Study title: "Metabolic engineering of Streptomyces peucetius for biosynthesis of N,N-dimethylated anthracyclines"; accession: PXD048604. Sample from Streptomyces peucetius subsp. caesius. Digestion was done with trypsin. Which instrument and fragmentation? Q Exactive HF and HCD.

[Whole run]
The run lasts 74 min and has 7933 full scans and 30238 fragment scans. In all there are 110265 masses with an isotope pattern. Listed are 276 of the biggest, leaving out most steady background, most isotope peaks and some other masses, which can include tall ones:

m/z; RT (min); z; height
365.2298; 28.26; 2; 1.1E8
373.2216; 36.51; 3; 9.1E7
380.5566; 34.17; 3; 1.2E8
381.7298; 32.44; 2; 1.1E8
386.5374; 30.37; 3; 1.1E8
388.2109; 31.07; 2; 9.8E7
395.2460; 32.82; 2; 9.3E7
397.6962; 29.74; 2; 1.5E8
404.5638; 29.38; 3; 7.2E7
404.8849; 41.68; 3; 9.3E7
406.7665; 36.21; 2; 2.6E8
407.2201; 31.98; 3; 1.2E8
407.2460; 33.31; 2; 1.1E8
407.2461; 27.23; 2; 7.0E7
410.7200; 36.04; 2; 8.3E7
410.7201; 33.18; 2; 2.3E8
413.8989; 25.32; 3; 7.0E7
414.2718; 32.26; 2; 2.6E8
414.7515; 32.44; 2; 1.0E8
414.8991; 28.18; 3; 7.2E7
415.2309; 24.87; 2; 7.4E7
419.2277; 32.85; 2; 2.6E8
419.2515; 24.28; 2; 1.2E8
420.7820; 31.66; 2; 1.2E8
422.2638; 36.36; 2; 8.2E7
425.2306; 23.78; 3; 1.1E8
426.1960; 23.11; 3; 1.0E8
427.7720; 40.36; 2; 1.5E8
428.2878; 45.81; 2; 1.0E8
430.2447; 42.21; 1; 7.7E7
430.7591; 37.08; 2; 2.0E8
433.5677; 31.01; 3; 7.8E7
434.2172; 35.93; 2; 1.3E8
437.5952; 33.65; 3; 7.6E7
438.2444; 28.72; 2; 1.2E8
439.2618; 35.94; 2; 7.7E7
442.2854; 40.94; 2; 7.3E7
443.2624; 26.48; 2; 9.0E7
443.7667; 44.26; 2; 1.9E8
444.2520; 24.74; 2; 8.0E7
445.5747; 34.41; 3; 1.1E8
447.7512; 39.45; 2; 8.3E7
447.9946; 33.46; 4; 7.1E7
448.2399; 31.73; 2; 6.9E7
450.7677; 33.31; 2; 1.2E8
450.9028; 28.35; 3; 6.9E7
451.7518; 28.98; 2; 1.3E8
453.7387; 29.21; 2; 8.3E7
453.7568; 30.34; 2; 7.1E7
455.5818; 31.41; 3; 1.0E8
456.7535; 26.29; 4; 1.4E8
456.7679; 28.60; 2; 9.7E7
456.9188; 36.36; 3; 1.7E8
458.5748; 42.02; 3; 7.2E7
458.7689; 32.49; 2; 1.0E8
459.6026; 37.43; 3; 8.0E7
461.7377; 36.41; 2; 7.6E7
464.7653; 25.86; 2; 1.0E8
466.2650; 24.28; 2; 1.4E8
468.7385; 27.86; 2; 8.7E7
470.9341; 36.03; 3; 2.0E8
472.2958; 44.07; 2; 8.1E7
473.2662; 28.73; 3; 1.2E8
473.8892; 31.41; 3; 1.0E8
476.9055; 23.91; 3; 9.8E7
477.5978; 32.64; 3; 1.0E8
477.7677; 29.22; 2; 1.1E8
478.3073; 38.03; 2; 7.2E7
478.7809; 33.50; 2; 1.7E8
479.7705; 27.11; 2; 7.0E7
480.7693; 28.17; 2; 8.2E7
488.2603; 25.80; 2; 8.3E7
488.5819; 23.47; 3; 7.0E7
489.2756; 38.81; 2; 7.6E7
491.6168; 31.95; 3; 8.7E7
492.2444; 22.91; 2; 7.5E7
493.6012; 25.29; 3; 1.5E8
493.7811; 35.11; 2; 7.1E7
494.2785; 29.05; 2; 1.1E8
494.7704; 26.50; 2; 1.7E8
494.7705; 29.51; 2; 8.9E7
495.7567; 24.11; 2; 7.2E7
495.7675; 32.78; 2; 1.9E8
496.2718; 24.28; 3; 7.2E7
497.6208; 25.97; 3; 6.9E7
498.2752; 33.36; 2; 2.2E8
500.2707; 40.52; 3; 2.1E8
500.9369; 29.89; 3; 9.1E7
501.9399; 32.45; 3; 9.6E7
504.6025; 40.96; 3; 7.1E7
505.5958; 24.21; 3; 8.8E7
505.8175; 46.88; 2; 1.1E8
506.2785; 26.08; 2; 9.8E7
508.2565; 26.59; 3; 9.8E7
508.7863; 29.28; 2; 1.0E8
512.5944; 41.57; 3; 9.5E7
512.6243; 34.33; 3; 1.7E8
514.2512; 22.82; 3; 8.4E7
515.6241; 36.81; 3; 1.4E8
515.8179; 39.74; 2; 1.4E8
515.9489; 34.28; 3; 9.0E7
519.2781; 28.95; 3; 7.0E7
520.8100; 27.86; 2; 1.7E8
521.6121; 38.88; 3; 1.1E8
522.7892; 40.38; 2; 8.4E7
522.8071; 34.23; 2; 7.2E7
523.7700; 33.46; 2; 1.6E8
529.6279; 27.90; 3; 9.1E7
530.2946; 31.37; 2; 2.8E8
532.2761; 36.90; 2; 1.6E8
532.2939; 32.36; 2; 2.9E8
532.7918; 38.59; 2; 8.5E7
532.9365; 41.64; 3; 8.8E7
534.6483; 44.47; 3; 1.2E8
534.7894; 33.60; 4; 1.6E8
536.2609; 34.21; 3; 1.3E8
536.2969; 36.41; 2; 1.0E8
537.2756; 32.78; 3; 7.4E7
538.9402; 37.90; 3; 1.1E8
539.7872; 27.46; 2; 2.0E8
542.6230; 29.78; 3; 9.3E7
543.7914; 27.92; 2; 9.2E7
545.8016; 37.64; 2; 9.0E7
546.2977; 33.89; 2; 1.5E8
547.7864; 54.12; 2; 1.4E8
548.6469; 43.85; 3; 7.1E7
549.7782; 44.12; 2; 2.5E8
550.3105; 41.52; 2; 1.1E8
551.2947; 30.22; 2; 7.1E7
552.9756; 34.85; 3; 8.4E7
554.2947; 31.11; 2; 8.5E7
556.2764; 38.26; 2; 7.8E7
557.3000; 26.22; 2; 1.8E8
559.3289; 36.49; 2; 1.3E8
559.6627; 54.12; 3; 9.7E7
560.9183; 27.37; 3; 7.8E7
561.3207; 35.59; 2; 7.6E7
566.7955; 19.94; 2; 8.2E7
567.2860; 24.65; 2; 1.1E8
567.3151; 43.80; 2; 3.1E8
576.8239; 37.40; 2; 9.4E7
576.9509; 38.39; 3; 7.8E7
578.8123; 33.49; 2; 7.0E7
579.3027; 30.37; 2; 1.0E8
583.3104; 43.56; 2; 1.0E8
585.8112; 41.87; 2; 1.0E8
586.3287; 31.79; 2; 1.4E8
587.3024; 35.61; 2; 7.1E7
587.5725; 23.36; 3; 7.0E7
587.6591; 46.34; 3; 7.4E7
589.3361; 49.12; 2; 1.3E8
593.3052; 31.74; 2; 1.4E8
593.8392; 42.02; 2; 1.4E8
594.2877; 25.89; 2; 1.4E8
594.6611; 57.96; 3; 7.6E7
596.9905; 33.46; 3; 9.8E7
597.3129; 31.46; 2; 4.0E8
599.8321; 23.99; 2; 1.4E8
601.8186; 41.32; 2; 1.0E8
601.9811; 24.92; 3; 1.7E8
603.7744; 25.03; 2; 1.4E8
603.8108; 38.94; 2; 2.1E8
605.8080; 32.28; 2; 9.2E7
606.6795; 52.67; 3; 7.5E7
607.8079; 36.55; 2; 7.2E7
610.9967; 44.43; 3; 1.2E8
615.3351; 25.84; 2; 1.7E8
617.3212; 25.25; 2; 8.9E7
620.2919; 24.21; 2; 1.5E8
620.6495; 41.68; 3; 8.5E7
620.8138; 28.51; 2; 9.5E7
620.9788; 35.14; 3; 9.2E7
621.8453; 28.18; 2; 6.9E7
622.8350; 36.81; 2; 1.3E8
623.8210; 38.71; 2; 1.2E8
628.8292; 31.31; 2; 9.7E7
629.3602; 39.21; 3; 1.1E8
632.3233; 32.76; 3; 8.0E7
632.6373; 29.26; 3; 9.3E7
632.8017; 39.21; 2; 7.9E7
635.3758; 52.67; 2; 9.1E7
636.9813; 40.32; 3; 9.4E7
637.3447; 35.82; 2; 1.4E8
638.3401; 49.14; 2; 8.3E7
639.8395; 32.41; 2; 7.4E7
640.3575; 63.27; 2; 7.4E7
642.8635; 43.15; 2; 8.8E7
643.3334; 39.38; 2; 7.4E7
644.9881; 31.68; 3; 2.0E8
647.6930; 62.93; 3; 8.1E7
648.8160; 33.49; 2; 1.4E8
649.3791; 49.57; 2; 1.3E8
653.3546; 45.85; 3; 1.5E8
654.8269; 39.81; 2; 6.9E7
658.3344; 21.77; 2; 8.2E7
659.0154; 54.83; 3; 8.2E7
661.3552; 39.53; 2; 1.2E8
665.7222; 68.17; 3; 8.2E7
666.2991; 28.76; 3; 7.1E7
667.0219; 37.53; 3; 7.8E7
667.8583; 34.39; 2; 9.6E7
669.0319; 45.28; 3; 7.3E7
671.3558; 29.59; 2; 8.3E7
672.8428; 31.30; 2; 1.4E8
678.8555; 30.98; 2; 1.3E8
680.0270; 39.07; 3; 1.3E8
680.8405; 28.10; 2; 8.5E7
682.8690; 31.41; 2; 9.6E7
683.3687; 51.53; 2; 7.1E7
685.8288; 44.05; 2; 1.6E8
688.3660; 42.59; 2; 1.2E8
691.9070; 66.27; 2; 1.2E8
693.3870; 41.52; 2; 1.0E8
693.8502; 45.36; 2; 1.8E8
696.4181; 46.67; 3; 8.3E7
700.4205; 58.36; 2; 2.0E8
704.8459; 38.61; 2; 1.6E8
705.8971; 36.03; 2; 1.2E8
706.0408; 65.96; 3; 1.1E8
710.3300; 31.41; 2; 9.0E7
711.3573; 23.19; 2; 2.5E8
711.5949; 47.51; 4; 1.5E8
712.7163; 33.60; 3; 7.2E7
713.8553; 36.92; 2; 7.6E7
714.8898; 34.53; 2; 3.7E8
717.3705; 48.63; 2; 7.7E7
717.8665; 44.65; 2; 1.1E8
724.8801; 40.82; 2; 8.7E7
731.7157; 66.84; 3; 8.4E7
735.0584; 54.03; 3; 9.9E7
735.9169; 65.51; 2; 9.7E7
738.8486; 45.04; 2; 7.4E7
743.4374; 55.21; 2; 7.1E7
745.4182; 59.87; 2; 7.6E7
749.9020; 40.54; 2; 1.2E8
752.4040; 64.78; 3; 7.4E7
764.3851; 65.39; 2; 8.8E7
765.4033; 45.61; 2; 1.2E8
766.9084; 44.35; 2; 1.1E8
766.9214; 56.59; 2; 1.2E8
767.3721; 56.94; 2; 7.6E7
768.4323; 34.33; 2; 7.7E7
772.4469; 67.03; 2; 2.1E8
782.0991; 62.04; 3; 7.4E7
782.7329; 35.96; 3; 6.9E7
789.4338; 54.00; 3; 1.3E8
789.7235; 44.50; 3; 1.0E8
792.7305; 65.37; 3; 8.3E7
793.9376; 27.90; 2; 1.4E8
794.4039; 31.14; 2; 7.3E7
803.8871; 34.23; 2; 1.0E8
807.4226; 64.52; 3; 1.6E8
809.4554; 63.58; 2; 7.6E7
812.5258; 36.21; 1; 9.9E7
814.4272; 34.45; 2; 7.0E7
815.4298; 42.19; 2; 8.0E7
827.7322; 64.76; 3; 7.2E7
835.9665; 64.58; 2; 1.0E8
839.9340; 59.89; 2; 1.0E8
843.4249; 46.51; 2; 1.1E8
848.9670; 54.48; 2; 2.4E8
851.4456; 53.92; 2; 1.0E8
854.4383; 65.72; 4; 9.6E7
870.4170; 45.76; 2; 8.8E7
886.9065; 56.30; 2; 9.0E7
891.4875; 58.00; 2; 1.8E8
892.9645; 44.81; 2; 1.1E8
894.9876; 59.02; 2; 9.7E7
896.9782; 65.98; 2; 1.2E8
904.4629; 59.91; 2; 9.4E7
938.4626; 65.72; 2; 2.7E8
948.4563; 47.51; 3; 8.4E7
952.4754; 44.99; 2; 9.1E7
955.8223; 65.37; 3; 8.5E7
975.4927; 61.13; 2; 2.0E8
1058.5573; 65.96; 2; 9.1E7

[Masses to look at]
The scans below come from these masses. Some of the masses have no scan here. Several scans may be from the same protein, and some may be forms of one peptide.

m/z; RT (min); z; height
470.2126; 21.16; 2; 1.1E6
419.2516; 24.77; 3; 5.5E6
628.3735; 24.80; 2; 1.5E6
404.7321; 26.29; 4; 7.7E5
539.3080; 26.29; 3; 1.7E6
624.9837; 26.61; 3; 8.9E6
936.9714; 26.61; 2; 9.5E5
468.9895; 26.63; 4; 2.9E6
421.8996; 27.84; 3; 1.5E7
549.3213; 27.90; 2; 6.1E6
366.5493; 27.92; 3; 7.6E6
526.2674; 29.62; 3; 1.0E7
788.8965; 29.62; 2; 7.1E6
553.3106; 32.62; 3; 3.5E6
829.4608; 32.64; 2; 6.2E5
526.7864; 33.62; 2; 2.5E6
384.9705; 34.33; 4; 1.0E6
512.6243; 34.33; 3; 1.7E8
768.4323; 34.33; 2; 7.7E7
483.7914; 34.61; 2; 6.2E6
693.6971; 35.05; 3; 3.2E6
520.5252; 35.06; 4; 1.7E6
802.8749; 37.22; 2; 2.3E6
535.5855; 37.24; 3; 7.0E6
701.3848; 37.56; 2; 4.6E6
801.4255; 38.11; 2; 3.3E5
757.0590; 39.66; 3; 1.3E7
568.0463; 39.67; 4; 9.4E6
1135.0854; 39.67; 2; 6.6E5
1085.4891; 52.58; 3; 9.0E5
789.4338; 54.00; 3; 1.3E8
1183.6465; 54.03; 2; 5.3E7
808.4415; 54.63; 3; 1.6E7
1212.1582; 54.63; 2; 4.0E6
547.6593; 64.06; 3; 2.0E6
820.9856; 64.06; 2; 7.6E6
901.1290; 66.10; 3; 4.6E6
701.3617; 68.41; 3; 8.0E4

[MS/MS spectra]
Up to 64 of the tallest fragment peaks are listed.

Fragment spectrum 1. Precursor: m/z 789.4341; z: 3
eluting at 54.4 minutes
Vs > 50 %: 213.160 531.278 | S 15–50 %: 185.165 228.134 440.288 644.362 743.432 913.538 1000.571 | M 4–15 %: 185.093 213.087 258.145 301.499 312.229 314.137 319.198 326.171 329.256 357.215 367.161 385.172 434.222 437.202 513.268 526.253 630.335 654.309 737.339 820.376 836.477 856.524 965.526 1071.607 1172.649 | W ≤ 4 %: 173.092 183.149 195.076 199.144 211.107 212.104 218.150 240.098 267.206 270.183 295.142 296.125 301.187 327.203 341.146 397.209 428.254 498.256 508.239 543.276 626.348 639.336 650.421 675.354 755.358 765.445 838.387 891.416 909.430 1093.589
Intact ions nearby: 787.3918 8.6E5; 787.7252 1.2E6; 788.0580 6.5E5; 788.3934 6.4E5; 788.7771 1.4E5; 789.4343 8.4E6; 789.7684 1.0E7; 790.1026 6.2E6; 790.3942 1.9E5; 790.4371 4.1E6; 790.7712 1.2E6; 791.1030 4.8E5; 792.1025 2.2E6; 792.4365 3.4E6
Sequence: IVVQPLDAEQTTASGLVIPDTAK - 99%
Peak identities:
173.092,int TA
185.093,int PD-CO
185.165,a2
199.144,int VV
213.087,int PD
213.160,b2
218.150,y2
228.134,int VQ
258.145,int SGL
270.183,int GLV
296.125,int PDT-H2O
301.187,y3-H2O
312.229,b3
314.137,int PDT
319.198,y3
326.171,int PLD
327.203,int VVQ
357.215,int SGLV
385.172,int PDTA
397.209,int PLDA
434.222,y4
440.288,b4
513.268,y5-H2O
526.253,int PLDAE
531.278,y5
626.348,y6-H2O
644.362,y6
650.421,b6
654.309,int PLDAEQ
743.432,y7
765.445,b7
856.524,y8
913.538,y9
965.526,b9
1000.571,y10
1071.607,y11
1093.589,b10
1172.649,y12

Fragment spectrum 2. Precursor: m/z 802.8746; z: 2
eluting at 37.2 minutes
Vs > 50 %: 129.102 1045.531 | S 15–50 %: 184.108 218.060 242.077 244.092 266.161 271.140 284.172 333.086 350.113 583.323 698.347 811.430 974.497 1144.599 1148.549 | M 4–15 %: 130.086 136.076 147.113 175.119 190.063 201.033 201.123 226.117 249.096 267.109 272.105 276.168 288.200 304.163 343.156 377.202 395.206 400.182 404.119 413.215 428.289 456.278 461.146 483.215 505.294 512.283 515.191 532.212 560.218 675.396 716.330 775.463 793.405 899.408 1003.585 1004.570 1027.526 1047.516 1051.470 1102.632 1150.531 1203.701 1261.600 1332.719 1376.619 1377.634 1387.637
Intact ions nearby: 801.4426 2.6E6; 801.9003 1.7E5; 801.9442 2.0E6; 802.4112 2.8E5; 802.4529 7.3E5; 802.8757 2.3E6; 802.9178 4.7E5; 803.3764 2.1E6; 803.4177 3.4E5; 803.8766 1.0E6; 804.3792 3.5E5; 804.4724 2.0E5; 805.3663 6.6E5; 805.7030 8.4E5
Sequence: GC(cam)DQVAYLDAVEHK - 99%
Peak identities:
129.102,y1-H2O
130.086,y1-NH3
136.076,imm Y
147.113,y1
190.063,a2
218.060,b2
266.161,y2-H2O
284.172,y2
333.086,b3
395.206,y3-H2O
413.215,y3
461.146,b4
512.283,y4
560.218,b5
583.323,y5
698.347,y6
811.430,y7
974.497,y8
1027.526,y9-H2O
1045.531,y9
1144.599,y10

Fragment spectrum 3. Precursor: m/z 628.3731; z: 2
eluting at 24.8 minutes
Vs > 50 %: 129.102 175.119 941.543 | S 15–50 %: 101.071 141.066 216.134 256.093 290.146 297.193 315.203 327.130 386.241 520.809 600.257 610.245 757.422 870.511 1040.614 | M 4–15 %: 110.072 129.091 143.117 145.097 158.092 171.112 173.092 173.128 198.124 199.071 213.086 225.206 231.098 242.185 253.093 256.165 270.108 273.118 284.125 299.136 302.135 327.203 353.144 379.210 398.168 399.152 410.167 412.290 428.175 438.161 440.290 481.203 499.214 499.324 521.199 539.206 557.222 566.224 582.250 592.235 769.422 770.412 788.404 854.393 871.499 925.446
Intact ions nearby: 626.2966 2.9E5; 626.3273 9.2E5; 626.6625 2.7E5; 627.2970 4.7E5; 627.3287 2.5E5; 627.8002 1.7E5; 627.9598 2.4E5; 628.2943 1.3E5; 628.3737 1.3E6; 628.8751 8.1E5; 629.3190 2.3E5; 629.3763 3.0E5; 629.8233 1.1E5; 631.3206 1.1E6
Sequence: SKVAIKPLEDR - 99%
Peak identities:
158.092,y1-NH3
175.119,y1
198.124,b2-H2O
216.134,b2
273.118,y2-NH3
290.146,y2
297.193,b3-H2O
315.203,b3
379.210,y6²⁺
386.241,b4
412.290,int KVAI
499.324,b5
520.809,y9²⁺
757.422,y6
870.511,y7
941.543,y8
1040.614,y9

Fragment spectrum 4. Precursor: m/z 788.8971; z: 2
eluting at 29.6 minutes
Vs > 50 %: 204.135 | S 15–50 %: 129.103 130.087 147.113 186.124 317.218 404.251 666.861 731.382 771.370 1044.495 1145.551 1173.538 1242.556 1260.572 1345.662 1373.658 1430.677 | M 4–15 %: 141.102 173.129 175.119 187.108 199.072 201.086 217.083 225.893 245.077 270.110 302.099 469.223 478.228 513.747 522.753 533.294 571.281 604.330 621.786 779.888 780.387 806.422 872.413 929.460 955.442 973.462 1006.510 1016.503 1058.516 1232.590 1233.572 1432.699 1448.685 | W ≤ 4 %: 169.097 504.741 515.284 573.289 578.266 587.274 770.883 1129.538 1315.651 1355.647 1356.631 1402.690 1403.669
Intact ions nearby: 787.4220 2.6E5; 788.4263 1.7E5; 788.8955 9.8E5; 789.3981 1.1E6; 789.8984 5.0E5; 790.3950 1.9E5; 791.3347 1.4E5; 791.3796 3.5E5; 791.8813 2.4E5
Sequence: DEGIRAETTAESLGK - 99%
Peak identities:
129.103,y1-H2O
130.087,y1-NH3
147.113,y1
186.124,y2-H2O
187.108,y2-NH3
201.086,int AE
204.135,y2
217.083,a2
245.077,b2
302.099,b3
317.218,y3
404.251,y4
478.228,b9-H2O²⁺
513.747,b10-H2O²⁺
515.284,y5-H2O
522.753,b10²⁺
533.294,y5
571.281,b5
573.289,y11-NH3²⁺
578.266,b11-H2O²⁺
587.274,b11²⁺
604.330,y6
621.786,b12-H2O²⁺
666.861,y13²⁺
731.382,y14²⁺
771.370,b7
779.888,p-H2O²⁺
780.387,p-NH3²⁺
806.422,y8
872.413,b8
955.442,b9-H2O
973.462,b9
1006.510,y10
1016.503,a10
1044.495,b10
1145.551,a11
1173.538,b11
1242.556,b12-H2O
1260.572,b12
1345.662,a13
1355.647,b13-H2O
1356.631,b13-NH3
1373.658,b13
1402.690,a14
1430.677,b14

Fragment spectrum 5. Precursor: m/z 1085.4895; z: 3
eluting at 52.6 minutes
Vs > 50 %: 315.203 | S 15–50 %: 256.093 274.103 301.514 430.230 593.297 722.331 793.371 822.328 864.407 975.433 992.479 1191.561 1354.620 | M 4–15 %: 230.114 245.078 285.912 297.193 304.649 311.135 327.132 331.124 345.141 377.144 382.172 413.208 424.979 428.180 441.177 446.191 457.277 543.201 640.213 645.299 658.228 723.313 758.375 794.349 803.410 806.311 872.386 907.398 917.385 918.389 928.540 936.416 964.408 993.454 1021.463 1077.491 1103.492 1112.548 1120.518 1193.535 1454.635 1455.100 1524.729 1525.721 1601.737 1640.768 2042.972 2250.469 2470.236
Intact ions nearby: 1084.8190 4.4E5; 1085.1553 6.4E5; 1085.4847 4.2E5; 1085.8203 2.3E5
Sequence: DTGATDNFIC(cam)DKQFDGLYAQQAAEYDPAK with an M+2 precursor - 98%
Peak identities:
230.114,int TGA
256.093,b3-H2O
274.103,b3
297.193,y3-H2O
315.203,y3
327.132,b4-H2O
331.124,int TDN
345.141,b4
377.144,int DNF
413.208,y4-NH3
428.180,b5-H2O
430.230,y4
446.191,b5
543.201,b6-H2O
593.297,y5
658.228,b7-NH3
722.331,y6
793.371,y7
822.328,b8
864.407,y8
917.385,b9-H2O
918.389,b9-NH3
975.433,y9-NH3
992.479,y9
1103.492,y10-NH3
1120.518,y10
1191.561,y11
1354.620,y12
1454.635,y25²⁺
1524.729,y14
1525.721,y14 M+1
2042.972,y18

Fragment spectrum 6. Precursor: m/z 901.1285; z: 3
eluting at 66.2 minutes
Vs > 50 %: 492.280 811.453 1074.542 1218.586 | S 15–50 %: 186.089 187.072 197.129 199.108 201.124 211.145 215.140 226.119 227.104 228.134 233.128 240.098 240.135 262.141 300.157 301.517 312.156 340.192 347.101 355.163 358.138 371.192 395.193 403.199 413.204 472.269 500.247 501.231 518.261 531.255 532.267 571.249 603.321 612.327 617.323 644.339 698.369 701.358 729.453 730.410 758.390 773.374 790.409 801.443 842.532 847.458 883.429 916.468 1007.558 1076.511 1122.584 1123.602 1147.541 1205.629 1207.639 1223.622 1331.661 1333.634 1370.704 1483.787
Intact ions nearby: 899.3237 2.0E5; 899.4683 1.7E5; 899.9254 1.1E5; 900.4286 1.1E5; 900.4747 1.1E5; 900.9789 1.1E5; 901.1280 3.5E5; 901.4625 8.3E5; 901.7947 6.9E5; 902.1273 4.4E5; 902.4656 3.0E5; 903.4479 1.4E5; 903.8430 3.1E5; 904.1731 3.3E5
Sequence: RLAMPELPVDTFIAAC(cam)DALVQQDK - 99%
Peak identities:
187.072,int DA
197.129,int PV
199.108,int PE-CO
211.145,int LP
227.104,int PE
228.134,int VQ
262.141,y2
300.157,y5-H2O²⁺
312.156,int PVD
347.101,int AC(cam)D
413.204,int PVDT
472.269,b4
500.247,y4-H2O
501.231,y4-NH3
518.261,y4
603.321,b11-H2O²⁺
612.327,b11²⁺
617.323,y5
698.369,b6
730.410,y6
790.409,y14²⁺
801.443,y7
811.453,b7
916.468,y8
1007.558,b9
1076.511,y9
1122.584,b10
1147.541,y10
1205.629,b11-H2O
1218.586,y11
1223.622,b11
1331.661,y12
1370.704,b12
1483.787,b13

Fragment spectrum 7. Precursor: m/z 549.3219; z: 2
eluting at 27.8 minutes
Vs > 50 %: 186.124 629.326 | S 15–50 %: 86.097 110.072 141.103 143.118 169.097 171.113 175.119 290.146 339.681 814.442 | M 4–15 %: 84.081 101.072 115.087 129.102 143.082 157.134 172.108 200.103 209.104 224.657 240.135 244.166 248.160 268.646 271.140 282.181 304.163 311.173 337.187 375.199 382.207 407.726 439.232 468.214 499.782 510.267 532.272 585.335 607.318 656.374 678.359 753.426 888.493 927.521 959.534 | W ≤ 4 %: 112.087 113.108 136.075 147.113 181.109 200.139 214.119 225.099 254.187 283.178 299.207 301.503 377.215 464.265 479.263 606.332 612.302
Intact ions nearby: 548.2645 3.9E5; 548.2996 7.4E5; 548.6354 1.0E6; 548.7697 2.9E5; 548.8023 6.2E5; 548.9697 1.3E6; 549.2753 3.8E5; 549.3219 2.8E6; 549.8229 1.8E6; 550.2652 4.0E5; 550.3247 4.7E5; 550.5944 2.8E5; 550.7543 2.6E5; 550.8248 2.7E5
Sequence: VAIK(cam)PLEDR - 90%
Peak identities:
86.097,imm L/I
112.087,imm R-NH3
143.118,a2
171.113,b2
175.119,y1
290.146,y2
407.726,y6²⁺
464.265,y7²⁺
499.782,y8²⁺
532.272,y4
612.302,y5-NH3
629.326,y5
814.442,y6
927.521,y7

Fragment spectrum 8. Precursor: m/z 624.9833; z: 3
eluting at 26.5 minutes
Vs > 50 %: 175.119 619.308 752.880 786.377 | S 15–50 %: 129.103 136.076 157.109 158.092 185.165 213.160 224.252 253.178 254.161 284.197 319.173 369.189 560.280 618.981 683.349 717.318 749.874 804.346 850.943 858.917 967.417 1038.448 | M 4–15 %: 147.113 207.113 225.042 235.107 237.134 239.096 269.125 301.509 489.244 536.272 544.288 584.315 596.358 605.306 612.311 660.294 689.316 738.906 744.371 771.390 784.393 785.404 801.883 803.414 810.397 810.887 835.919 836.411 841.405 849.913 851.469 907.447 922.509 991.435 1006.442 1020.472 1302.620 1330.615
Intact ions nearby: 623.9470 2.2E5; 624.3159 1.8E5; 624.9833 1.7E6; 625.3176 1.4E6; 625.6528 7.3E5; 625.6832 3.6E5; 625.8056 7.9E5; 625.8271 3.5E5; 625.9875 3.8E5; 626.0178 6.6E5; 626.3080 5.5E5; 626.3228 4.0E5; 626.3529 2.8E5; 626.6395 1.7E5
Sequence: RPDGSVATFRPEANAER - 99%
Peak identities:
157.109,y1-H2O
158.092,y1-NH3
175.119,y1
237.134,b2-NH3
254.161,b2
369.189,b3
489.244,y4
536.272,y9-H2O²⁺
544.288,b10²⁺
560.280,y5
584.315,a6
612.311,b6
618.981,p-H2O³⁺
619.308,p-NH3³⁺
683.349,b7
689.316,y6
744.371,y14-NH3²⁺
749.874,b14²⁺
752.880,y14²⁺
784.393,b8
786.377,y7
801.883,y15-NH3²⁺
810.397,y15²⁺
841.405,b16-NH3²⁺
849.913,b16²⁺
858.917,y16²⁺

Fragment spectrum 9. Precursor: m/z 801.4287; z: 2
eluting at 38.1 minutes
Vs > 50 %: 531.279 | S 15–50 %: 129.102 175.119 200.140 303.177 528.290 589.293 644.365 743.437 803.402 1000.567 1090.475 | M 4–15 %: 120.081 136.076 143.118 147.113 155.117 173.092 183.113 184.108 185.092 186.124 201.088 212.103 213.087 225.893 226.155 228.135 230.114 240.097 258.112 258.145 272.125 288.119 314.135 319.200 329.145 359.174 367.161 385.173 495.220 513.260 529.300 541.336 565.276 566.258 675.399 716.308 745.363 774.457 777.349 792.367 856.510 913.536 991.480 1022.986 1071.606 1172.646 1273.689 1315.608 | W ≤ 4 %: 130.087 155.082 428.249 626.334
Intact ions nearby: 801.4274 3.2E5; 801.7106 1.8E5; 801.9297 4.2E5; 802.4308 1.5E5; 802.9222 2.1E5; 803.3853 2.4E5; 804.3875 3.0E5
Compared with scan 1, the neutral mass is about 764.44 Da lighter. Shared peaks include that scan's y5, y6, y7, y8, y9, y10, y11 and y12. Moved by the same mass: that scan's b9 to 201.088 (b2 here), b10 to 329.145 (b3 here).
Sequence: AEQTTASGLVIPDTAK - 99%
Peak identities:
129.102,y1-H2O
130.087,y1-NH3
147.113,y1
173.092,a2
200.140,y2-H2O
201.088,b2
258.145,int SGL
288.119,int DTA
314.135,int PDT
319.200,y3
329.145,b3
385.173,int PDTA
513.260,y5-H2O
531.279,y5
644.365,y6
743.437,y7
856.510,y8
913.536,y9
1000.567,y10
1071.606,y11
1172.646,y12
1273.689,y13

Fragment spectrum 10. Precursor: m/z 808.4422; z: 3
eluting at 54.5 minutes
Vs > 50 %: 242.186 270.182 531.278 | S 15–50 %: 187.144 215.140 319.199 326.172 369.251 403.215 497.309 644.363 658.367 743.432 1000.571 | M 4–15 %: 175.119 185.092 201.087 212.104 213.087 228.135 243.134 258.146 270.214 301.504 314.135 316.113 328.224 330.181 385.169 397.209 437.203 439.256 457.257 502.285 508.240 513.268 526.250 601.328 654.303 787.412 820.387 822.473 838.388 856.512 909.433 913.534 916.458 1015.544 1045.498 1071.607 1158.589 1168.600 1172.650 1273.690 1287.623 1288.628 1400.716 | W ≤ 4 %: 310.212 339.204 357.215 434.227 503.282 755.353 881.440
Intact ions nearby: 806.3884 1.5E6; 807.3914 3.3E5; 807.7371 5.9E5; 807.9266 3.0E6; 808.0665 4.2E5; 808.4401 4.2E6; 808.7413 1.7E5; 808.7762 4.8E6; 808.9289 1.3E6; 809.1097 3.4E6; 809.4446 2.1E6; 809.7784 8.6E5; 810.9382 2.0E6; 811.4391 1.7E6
Relative to scan 1, this peptide measures about 57.02 Da heavier. Recurring here: that scan's y5, y6, y7, y8, y9, y10, y11 and y12. Moved by the same mass: that scan's b2 to 270.182, b3 to 369.251, b4 to 497.309, b7 to 822.473.
Sequence: (cam)-IVVQPLDAEQTTASGLVIPDTAK - 75% / other - 25%
Peak identities:
185.092,int PD-CO
201.087,int AE
213.087,int PD
228.135,int VQ
242.186,a2
258.146,int SGL
270.182,b2
310.212,int VIP
314.135,int PDT
316.113,int DAE
319.199,y3
326.172,int PLD
339.204,int QPL
357.215,int SGLV
369.251,b3
397.209,int PLDA
434.227,y4
497.309,b4
513.268,y5-H2O
526.250,int PLDAE
531.278,y5
644.363,y6
743.432,y7
822.473,b7
856.512,y8
913.534,y9
1000.571,y10
1071.607,y11
1172.650,y12
1273.690,y13

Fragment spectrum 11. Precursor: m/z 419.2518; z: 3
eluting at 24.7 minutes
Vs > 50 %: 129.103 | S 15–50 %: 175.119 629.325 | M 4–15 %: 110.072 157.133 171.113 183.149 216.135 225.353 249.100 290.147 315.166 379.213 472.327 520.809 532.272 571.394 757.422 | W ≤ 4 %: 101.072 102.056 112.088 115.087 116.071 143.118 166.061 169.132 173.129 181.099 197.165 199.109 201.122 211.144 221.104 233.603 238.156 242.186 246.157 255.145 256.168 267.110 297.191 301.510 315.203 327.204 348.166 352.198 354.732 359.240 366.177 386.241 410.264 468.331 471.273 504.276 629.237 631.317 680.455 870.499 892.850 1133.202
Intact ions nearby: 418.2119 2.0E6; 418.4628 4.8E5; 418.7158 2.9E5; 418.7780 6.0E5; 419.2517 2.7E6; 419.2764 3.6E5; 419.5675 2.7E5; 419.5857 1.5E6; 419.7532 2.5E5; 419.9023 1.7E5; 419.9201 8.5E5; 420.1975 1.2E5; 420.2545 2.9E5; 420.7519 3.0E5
Same neutral mass as scan 3, at another charge and at about the same time. Recurring here: scan 3's b3, b4, y1, y2, y6, y6²⁺, y7 and y9²⁺.
Sequence: SKVAIKPLEDR - 99%
Peak identities:
102.056,imm E
112.088,imm R-NH3
175.119,y1
199.109,b2-NH3
216.135,b2
290.147,y2
297.191,b3-H2O
315.166,y5²⁺
315.203,b3
379.213,y6²⁺
386.241,b4
471.273,y8²⁺
520.809,y9²⁺
532.272,y4
629.325,y5
757.422,y6
870.499,y7

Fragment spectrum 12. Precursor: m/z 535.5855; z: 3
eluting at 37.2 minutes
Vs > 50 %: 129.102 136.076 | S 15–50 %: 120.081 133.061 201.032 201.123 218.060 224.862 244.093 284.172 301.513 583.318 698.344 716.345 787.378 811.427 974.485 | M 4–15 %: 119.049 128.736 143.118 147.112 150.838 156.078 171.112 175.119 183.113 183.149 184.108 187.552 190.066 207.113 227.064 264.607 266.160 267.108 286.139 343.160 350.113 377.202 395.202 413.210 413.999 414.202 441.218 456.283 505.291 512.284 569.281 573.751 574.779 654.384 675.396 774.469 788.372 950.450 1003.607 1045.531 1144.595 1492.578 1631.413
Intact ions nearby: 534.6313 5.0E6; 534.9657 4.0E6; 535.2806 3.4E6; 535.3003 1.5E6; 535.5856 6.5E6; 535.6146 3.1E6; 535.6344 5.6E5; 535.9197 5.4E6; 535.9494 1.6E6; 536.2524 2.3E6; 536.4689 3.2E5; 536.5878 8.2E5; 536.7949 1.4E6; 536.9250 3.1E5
The same neutral mass as scan 2, in a different charge state and at about the same time. Shared peaks include scan 2's y3, y4, y5, y6, y7, y8, y9 and y10.
Sequence: GC(cam)DQVAYLDAVEHK - 99%
Peak identities:
129.102,y1-H2O
136.076,imm Y
147.112,y1
190.066,a2
207.113,y3²⁺
218.060,b2
266.160,y2-H2O
284.172,y2
286.139,int DAV
343.160,int DQV
395.202,y3-H2O
413.210,y3
512.284,y4
583.318,y5
698.344,y6
811.427,y7
974.485,y8
1045.531,y9
1144.595,y10
Looks chimeric with: KVDLPTYAFQHER, 3+, precursor 535.28. Ions: y1 175.119, y3 441.218, b4 456.283, y4 569.281, b6 654.384, y5 716.345, y6 787.378, y7 950.450

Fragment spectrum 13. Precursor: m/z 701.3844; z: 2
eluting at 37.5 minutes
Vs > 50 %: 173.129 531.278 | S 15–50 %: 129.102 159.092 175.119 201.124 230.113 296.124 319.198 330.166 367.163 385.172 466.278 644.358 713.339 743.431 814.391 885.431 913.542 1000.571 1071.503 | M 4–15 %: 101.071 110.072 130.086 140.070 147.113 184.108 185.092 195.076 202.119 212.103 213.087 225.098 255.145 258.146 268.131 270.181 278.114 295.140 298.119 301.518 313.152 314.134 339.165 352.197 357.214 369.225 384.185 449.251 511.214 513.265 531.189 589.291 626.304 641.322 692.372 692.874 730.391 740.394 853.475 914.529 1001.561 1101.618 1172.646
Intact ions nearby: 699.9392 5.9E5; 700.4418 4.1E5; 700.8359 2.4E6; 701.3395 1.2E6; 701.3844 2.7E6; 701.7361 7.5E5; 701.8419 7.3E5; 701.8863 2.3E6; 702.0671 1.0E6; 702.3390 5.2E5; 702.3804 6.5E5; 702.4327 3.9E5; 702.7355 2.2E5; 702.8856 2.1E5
Compared with scan 9, this peptide measures about 200.09 Da lighter. Recurring here: that scan's y1, y3, y5, y6, y7, y9, y10 and y12.
Sequence: QTTASGLVIPDTAK - 99%
Peak identities:
101.071,a1
129.102,y1-H2O
130.086,y1-NH3
147.113,y1
201.124,y2-NH3
202.119,a2
212.103,b2-H2O
213.087,b2-NH3
230.113,b2
258.146,int SGL
270.181,int GLV
313.152,b3-H2O
314.134,b3-NH3
319.198,y3
357.214,int SGLV
384.185,b4-H2O
385.172,b4-NH3
513.265,y5-H2O
531.278,y5
641.322,b7-H2O
644.358,y6
692.372,p-H2O²⁺
692.874,p-NH3²⁺
740.394,b8-H2O
743.431,y7
853.475,b9-H2O
913.542,y9
1000.571,y10
1172.646,y12

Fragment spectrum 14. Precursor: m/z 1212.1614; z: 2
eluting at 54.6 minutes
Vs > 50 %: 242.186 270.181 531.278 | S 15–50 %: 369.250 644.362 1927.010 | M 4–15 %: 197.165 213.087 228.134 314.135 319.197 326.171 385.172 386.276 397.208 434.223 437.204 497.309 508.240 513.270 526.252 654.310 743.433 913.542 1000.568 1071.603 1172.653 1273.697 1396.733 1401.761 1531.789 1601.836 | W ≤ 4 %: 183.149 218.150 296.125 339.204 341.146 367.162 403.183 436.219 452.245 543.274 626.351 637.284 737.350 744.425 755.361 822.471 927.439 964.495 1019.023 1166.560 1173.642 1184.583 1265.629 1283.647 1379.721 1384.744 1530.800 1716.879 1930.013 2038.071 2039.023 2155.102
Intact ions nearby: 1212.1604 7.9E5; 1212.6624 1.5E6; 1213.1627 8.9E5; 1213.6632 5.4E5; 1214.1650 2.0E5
Relative to scan 1, this peptide measures about 57.03 Da heavier. The peaks in common include scan 1's y4, y5, y6, y7, y9, y10, y11 and y12. Shifted by that mass: that scan's b2 to 270.181, b3 to 369.250, b4 to 497.309, b7 to 822.471.
Sequence: (cam)-IVVQPLDAEQTTASGLVIPDTAK - 70% / other - 30%
Peak identities:
213.087,int PD
218.150,y2
228.134,int VQ
242.186,a2
270.181,b2
296.125,int PDT-H2O
314.135,int PDT
319.197,y3
326.171,int PLD
339.204,int QPL
369.250,b3
385.172,int PDTA
397.208,int PLDA
434.223,y4
497.309,b4
513.270,y5-H2O
526.252,int PLDAE
531.278,y5
626.351,y6-H2O
644.362,y6
654.310,int PLDAEQ
743.433,y7
822.471,b7
913.542,y9
1000.568,y10
1019.023,y20-H2O²⁺
1071.603,y11
1172.653,y12
1273.697,y13
1384.744,y14-NH3
1401.761,y14
1530.800,y15
1601.836,y16
1716.879,y17
1927.010,y19

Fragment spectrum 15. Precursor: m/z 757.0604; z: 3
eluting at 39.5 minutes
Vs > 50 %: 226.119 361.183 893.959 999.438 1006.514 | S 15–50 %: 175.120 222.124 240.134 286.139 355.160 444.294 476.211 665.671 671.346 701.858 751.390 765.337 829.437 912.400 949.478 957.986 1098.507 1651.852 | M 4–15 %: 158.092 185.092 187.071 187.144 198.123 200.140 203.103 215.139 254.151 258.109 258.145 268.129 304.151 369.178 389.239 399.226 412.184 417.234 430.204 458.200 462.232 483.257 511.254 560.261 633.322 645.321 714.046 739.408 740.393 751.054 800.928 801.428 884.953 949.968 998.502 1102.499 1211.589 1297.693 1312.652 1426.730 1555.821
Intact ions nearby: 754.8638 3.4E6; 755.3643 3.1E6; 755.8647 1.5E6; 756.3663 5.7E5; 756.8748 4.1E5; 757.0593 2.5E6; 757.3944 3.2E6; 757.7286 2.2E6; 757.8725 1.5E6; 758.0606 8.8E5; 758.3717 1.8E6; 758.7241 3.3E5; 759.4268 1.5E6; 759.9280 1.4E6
Sequence: EKPQEGVVLAVGPGRFEN(deam)GER - 99%
Peak identities:
158.092,y1-NH3
175.120,y1
187.071,int EG
198.123,int PQ-CO
226.119,int PQ
240.134,b2-H2O
254.151,int VGP
258.109,int QE
258.145,b2
268.129,int EGV-H2O
286.139,int EGV
355.160,int PQE
361.183,y3
412.184,int PQEG
458.200,y4-H2O
476.211,y4
483.257,b4
511.254,int PQEGV
560.261,y10²⁺
645.321,y12²⁺
671.346,y19³⁺
701.858,y13²⁺
714.046,y20³⁺
751.054,p-H2O³⁺
751.390,y14²⁺
800.928,y15²⁺
801.428,y15²⁺ M+1
829.437,y16²⁺
884.953,y17-H2O²⁺
893.959,y17²⁺
949.478,y18-NH3²⁺
957.986,y18²⁺
1006.514,y19²⁺
1102.499,y10-NH3

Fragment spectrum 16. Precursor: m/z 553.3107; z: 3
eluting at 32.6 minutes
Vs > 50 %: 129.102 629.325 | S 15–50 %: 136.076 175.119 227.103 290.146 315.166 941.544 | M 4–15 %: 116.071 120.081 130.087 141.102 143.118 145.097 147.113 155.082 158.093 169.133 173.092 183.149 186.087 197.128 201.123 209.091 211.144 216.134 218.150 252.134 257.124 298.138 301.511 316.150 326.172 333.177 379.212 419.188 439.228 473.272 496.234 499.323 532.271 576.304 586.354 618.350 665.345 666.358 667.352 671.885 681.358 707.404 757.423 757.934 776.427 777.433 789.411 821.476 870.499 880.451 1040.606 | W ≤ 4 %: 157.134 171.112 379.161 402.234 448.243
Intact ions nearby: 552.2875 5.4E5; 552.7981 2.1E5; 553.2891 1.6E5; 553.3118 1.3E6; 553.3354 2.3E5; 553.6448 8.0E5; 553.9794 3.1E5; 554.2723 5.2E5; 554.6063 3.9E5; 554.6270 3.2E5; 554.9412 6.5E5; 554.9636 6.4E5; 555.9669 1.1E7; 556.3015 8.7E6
Relative to scan 11, this peptide measures about 402.18 Da heavier. Shared peaks include that scan's y1, y2, y4, y5, y5²⁺, y6, y6²⁺ and y7.
Sequence: (ac)-TTASSKVAIKPLEDR - 99%
Peak identities:
116.071,a1
143.118,int VA-CO
145.097,int TA-CO
155.082,int TA-H2O
158.093,y1-NH3
171.112,int VA
173.092,int TA
175.119,y1
183.149,int PL-CO
211.144,int PL
216.134,int SK
227.103,b2-H2O
290.146,y2
298.138,b3-H2O
315.166,y5²⁺
316.150,b3
379.212,y6²⁺
402.234,int SSKV
419.188,y3
532.271,y4
629.325,y5
671.885,y12²⁺
707.404,y13²⁺
757.423,y6
757.934,y14²⁺
870.499,y7
941.544,y8
1040.606,y9

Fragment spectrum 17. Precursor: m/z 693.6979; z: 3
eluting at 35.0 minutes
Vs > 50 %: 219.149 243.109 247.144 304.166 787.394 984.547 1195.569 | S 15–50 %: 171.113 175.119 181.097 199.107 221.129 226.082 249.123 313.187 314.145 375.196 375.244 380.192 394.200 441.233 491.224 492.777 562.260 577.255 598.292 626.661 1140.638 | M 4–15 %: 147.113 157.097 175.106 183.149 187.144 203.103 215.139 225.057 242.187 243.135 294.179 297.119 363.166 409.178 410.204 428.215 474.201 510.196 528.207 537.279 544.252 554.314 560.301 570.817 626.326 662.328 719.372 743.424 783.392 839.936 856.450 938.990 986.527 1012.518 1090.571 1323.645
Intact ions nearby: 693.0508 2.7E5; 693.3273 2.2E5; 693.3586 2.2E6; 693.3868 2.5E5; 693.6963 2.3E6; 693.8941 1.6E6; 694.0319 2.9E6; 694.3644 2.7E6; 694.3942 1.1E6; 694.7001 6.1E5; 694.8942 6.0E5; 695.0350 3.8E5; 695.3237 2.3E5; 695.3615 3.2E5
Sequence: TTPTIELKPSSHPLSDAER - 99%
Peak identities:
175.106,a2
175.119,y1
203.103,b2
304.166,y2
313.187,int KPS
375.196,y3
394.200,y7²⁺
441.233,int PTIE
554.314,int PTIEL
577.255,y5
598.292,y11²⁺
626.326,y17³⁺
626.661,y17³⁺ M+1
662.328,y12²⁺
783.392,y14²⁺
787.394,y7
839.936,y15²⁺
938.990,y17²⁺
1195.569,y11
1323.645,y12

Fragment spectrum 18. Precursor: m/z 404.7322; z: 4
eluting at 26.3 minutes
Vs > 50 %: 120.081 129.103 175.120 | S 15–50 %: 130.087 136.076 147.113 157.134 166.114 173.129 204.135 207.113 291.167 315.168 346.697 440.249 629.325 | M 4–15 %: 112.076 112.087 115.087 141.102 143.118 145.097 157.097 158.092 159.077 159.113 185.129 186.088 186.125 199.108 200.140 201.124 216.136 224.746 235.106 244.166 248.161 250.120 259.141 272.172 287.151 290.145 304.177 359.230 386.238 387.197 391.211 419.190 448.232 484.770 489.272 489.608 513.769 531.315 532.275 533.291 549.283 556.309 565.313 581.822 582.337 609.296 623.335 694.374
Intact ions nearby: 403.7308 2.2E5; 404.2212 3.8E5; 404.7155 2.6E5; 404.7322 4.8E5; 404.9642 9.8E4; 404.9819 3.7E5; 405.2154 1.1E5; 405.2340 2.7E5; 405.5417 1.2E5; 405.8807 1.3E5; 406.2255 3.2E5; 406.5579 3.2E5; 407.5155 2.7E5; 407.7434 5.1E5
Relative to scan 16, the neutral mass is about 42.01 Da lighter. Shared peaks include scan 16's y1, y2, y3, y4, y5 and y5²⁺.
Sequence: TTASSKVAIKPLEDR - 90%
Peak identities:
112.087,imm R-NH3
158.092,y1-NH3
175.120,y1
290.145,y2
315.168,y5²⁺
419.190,y3
532.275,y4
629.325,y5

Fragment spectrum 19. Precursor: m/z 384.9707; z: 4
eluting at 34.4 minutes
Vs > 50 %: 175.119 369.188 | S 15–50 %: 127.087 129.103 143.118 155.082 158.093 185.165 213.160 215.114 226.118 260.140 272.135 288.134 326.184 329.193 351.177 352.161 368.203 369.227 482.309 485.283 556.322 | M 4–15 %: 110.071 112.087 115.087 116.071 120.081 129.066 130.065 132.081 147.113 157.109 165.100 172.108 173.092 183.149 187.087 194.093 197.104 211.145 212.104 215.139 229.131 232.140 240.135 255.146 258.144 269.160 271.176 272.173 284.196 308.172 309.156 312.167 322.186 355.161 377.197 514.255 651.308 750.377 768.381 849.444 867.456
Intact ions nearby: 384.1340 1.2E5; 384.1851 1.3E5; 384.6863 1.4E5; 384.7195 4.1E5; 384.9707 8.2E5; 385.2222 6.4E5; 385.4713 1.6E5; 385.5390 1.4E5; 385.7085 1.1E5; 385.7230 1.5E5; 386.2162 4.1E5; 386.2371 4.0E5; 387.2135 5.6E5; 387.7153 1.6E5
Sequence: EKPQEGVVLAVGPGR with an M+1 precursor - 99%
Peak identities:
112.087,imm R-NH3
157.109,y1-H2O
158.093,y1-NH3
165.100,y3²⁺
175.119,y1
212.104,int GPG
215.114,y2-NH3
232.140,y2
240.135,b2-H2O
258.144,b2
284.196,int VLA
312.167,y3-NH3
329.193,y3
355.161,int PQE
368.203,y4-H2O
369.188,y4-NH3
485.283,y5
556.322,y6
651.308,b6-H2O
750.377,b7-H2O
768.381,b7
849.444,b8-H2O
867.456,b8

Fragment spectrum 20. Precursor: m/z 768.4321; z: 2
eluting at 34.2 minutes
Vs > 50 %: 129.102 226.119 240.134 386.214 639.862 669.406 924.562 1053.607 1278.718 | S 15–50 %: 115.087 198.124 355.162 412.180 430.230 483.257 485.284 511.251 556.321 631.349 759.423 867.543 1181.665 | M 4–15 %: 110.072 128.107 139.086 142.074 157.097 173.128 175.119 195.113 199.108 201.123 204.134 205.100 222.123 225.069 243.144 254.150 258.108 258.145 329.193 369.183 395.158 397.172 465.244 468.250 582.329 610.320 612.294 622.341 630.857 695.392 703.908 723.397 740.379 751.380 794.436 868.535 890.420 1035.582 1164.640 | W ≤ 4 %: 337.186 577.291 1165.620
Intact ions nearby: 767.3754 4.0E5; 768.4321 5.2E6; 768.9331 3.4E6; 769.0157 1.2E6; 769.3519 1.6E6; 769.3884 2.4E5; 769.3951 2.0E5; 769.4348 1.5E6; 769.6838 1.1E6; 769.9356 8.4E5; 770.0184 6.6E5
Compared with scan 15, this peptide measures about 733.31 Da lighter. Shared peaks include scan 15's b2, b4 and y1. Shifted by that mass, divided by the ion's charge: scan 15's y19²⁺ to 639.862 (y13²⁺ here).
Sequence: EKPQEGVVLAVGPGR - 99%
Peak identities:
129.102,int GV-CO
157.097,int GV
175.119,y1
198.124,int PQ-CO
226.119,int PQ
240.134,b2-H2O
254.150,int VGP
258.108,int QE
258.145,b2
329.193,y3
337.186,b3-H2O
355.162,int PQE
386.214,y4
412.180,int PQEG
465.244,b4-H2O
483.257,b4
485.284,y5
511.251,int PQEGV
556.321,y6
582.329,y12-H2O²⁺
610.320,int PQEGVV
612.294,b5
630.857,y13-H2O²⁺
631.349,y13-NH3²⁺
639.862,y13²⁺
669.406,y7
695.392,y14-NH3²⁺
703.908,y14²⁺
759.423,p-H2O²⁺
867.543,y9
924.562,y10
1053.607,y11
1164.640,y12-NH3
1181.665,y12
1278.718,y13

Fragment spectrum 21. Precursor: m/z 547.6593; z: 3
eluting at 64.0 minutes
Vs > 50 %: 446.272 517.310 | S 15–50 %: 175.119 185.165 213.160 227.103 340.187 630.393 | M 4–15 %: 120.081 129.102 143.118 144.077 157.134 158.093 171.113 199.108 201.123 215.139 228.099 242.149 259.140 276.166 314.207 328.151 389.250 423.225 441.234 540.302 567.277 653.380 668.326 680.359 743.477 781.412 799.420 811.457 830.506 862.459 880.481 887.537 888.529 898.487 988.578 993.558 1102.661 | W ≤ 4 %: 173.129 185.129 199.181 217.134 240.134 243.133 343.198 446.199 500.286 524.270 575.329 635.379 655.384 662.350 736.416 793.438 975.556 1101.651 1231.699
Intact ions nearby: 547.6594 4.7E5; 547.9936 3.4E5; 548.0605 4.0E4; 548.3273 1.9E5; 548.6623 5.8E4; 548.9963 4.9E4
Sequence: IVTPELTGSLLAGITR - 99%
Peak identities:
143.118,int GI-CO
157.134,int LA-CO
158.093,y1-NH3
171.113,int GI
173.129,int VT-CO
175.119,y1
185.129,int LA
185.165,a2
199.108,int TP
201.123,int VT
213.160,b2
215.139,int LT
227.103,int PE
242.149,int LAG
243.133,int EL
259.140,y2-NH3
276.166,y2
314.207,b3
328.151,int TPE
340.187,int PEL
343.198,int AGIT
389.250,y3
441.234,int TPEL
446.272,y4
500.286,y5-NH3
517.310,y5
540.302,b5
630.393,y6
635.379,b6-H2O
653.380,b6
736.416,b7-H2O
743.477,y7
793.438,b8-H2O
811.457,b8
830.506,y8
880.481,b9-H2O
887.537,y9
898.487,b9
988.578,y10
993.558,b10-H2O

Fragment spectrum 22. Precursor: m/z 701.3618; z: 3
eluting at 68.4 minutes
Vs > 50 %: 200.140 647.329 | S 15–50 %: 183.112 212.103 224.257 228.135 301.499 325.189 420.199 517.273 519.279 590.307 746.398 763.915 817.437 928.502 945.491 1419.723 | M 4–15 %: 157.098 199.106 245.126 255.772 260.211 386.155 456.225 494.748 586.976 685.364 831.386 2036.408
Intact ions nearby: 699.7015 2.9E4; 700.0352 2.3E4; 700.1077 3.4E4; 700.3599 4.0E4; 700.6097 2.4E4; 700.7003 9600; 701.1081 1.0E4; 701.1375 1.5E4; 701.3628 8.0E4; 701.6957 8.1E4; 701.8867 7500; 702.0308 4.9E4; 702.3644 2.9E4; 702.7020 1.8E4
Sequence: NLPNLMPFMVGAAVGAVMNR - 99%
Peak identities:
157.098,int VG
200.140,a2
212.103,int PN
228.135,b2
245.126,int PF
325.189,b3
420.199,y3
456.225,int PNLM
519.279,y4
590.307,y5
647.329,y6
746.398,y7
817.437,y8
945.491,y10
1419.723,y14

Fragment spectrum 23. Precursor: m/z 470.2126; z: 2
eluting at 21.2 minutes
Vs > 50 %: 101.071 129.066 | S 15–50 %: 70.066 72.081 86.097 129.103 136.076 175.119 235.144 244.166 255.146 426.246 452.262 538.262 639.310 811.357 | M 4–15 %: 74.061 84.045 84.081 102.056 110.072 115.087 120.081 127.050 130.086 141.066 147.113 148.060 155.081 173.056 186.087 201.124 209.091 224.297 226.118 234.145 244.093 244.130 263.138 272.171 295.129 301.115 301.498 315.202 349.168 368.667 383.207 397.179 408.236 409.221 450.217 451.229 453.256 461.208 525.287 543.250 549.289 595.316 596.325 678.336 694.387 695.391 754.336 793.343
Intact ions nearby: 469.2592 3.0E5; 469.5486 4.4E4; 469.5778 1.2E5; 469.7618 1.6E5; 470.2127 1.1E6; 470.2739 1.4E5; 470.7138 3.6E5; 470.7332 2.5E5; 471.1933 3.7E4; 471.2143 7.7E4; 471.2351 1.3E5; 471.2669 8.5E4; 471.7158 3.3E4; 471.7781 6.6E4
Sequence: GAGDTSRFE - 99%
Peak identities:
74.061,imm T
84.045,imm E-H2O
101.071,a2
102.056,imm E
120.081,imm F
129.066,b2
148.060,y1
186.087,b3
244.093,int AGD
295.129,y2
301.115,b4
368.667,y6-H2O²⁺
397.179,y7-H2O²⁺
451.229,y3
461.208,p-H2O²⁺
538.262,y4
639.310,y5
754.336,y6
793.343,y7-H2O
811.357,y7

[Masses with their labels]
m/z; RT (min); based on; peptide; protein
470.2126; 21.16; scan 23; GAGDTSRFE; -
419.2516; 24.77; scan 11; SKVAIKPLEDR; groES
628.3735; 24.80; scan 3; SKVAIKPLEDR; groES
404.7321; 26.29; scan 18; TTASSKVAIKPLEDR; groES
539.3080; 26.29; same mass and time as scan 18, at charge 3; TTASSKVAIKPLEDR; groES
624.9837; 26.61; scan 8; RPDGSVATFRPEANAER; branched-chain-amino-acid transaminase (A0ABY6IF85)
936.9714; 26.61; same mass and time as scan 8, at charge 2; RPDGSVATFRPEANAER; branched-chain-amino-acid transaminase (A0ABY6IF85)
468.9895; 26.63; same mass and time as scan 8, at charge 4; RPDGSVATFRPEANAER; branched-chain-amino-acid transaminase (A0ABY6IF85)
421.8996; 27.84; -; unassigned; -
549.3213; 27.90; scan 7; VAIK(cam)PLEDR; groES
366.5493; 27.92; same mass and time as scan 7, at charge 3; VAIK(cam)PLEDR; groES
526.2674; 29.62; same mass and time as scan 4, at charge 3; DEGIRAETTAESLGK; -
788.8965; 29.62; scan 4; DEGIRAETTAESLGK; -
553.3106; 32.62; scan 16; (ac)-TTASSKVAIKPLEDR; groES
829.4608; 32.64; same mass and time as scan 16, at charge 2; (ac)-TTASSKVAIKPLEDR; groES
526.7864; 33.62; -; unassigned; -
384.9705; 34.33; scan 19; EKPQEGVVLAVGPGR with an M+1 precursor; groES
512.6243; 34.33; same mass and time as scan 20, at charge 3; EKPQEGVVLAVGPGR; groES
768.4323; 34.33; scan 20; EKPQEGVVLAVGPGR; groES
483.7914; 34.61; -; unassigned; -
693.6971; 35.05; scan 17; TTPTIELKPSSHPLSDAER; branched-chain-amino-acid transaminase (A0ABY6IF85)
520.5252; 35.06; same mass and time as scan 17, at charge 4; TTPTIELKPSSHPLSDAER; branched-chain-amino-acid transaminase (A0ABY6IF85)
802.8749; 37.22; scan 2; GC(cam)DQVAYLDAVEHK; branched-chain-amino-acid transaminase (A0ABY6IF85)
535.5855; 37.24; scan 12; GC(cam)DQVAYLDAVEHK; branched-chain-amino-acid transaminase (A0ABY6IF85)
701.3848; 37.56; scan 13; QTTASGLVIPDTAK; groES
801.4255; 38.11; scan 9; AEQTTASGLVIPDTAK; groES
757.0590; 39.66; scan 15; EKPQEGVVLAVGPGRFEN(deam)GER; groES
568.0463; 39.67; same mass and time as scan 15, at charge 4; EKPQEGVVLAVGPGRFEN(deam)GER; groES
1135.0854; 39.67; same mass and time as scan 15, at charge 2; EKPQEGVVLAVGPGRFEN(deam)GER; groES
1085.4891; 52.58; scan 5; DTGATDNFIC(cam)DKQFDGLYAQQAAEYDPAK with an M+2 precursor; -
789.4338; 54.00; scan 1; IVVQPLDAEQTTASGLVIPDTAK; groES
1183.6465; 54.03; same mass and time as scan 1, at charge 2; IVVQPLDAEQTTASGLVIPDTAK; groES
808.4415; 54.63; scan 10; (cam)-IVVQPLDAEQTTASGLVIPDTAK (uncertain); groES, if the peptide is right
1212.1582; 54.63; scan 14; (cam)-IVVQPLDAEQTTASGLVIPDTAK (uncertain); groES, if the peptide is right
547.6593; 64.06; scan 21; IVTPELTGSLLAGITR; branched-chain-amino-acid transaminase (A0ABY6IF85)
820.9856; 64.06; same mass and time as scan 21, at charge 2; IVTPELTGSLLAGITR; branched-chain-amino-acid transaminase (A0ABY6IF85)
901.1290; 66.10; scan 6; RLAMPELPVDTFIAAC(cam)DALVQQDK; branched-chain-amino-acid transaminase (A0ABY6IF85)
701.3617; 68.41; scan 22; NLPNLMPFMVGAAVGAVMNR; -

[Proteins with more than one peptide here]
- Scans 1, 3, 7, 9, 11, 13, 15, 16, 18, 19 and 20: 8 peptides of Co-chaperonin GroES (groES, A0ABY6IA13). These scans cover residues 2-60 of its 102 residues. Scans 10 and 14 may belong here too.
- Scans 2, 6, 8, 12, 17 and 21: 5 peptides of branched-chain-amino-acid transaminase (OGH68_26125, A0ABY6IF85). These scans cover residues 2-20, 83-99, 106-129, 221-234 and 258-273 of its 368 residues.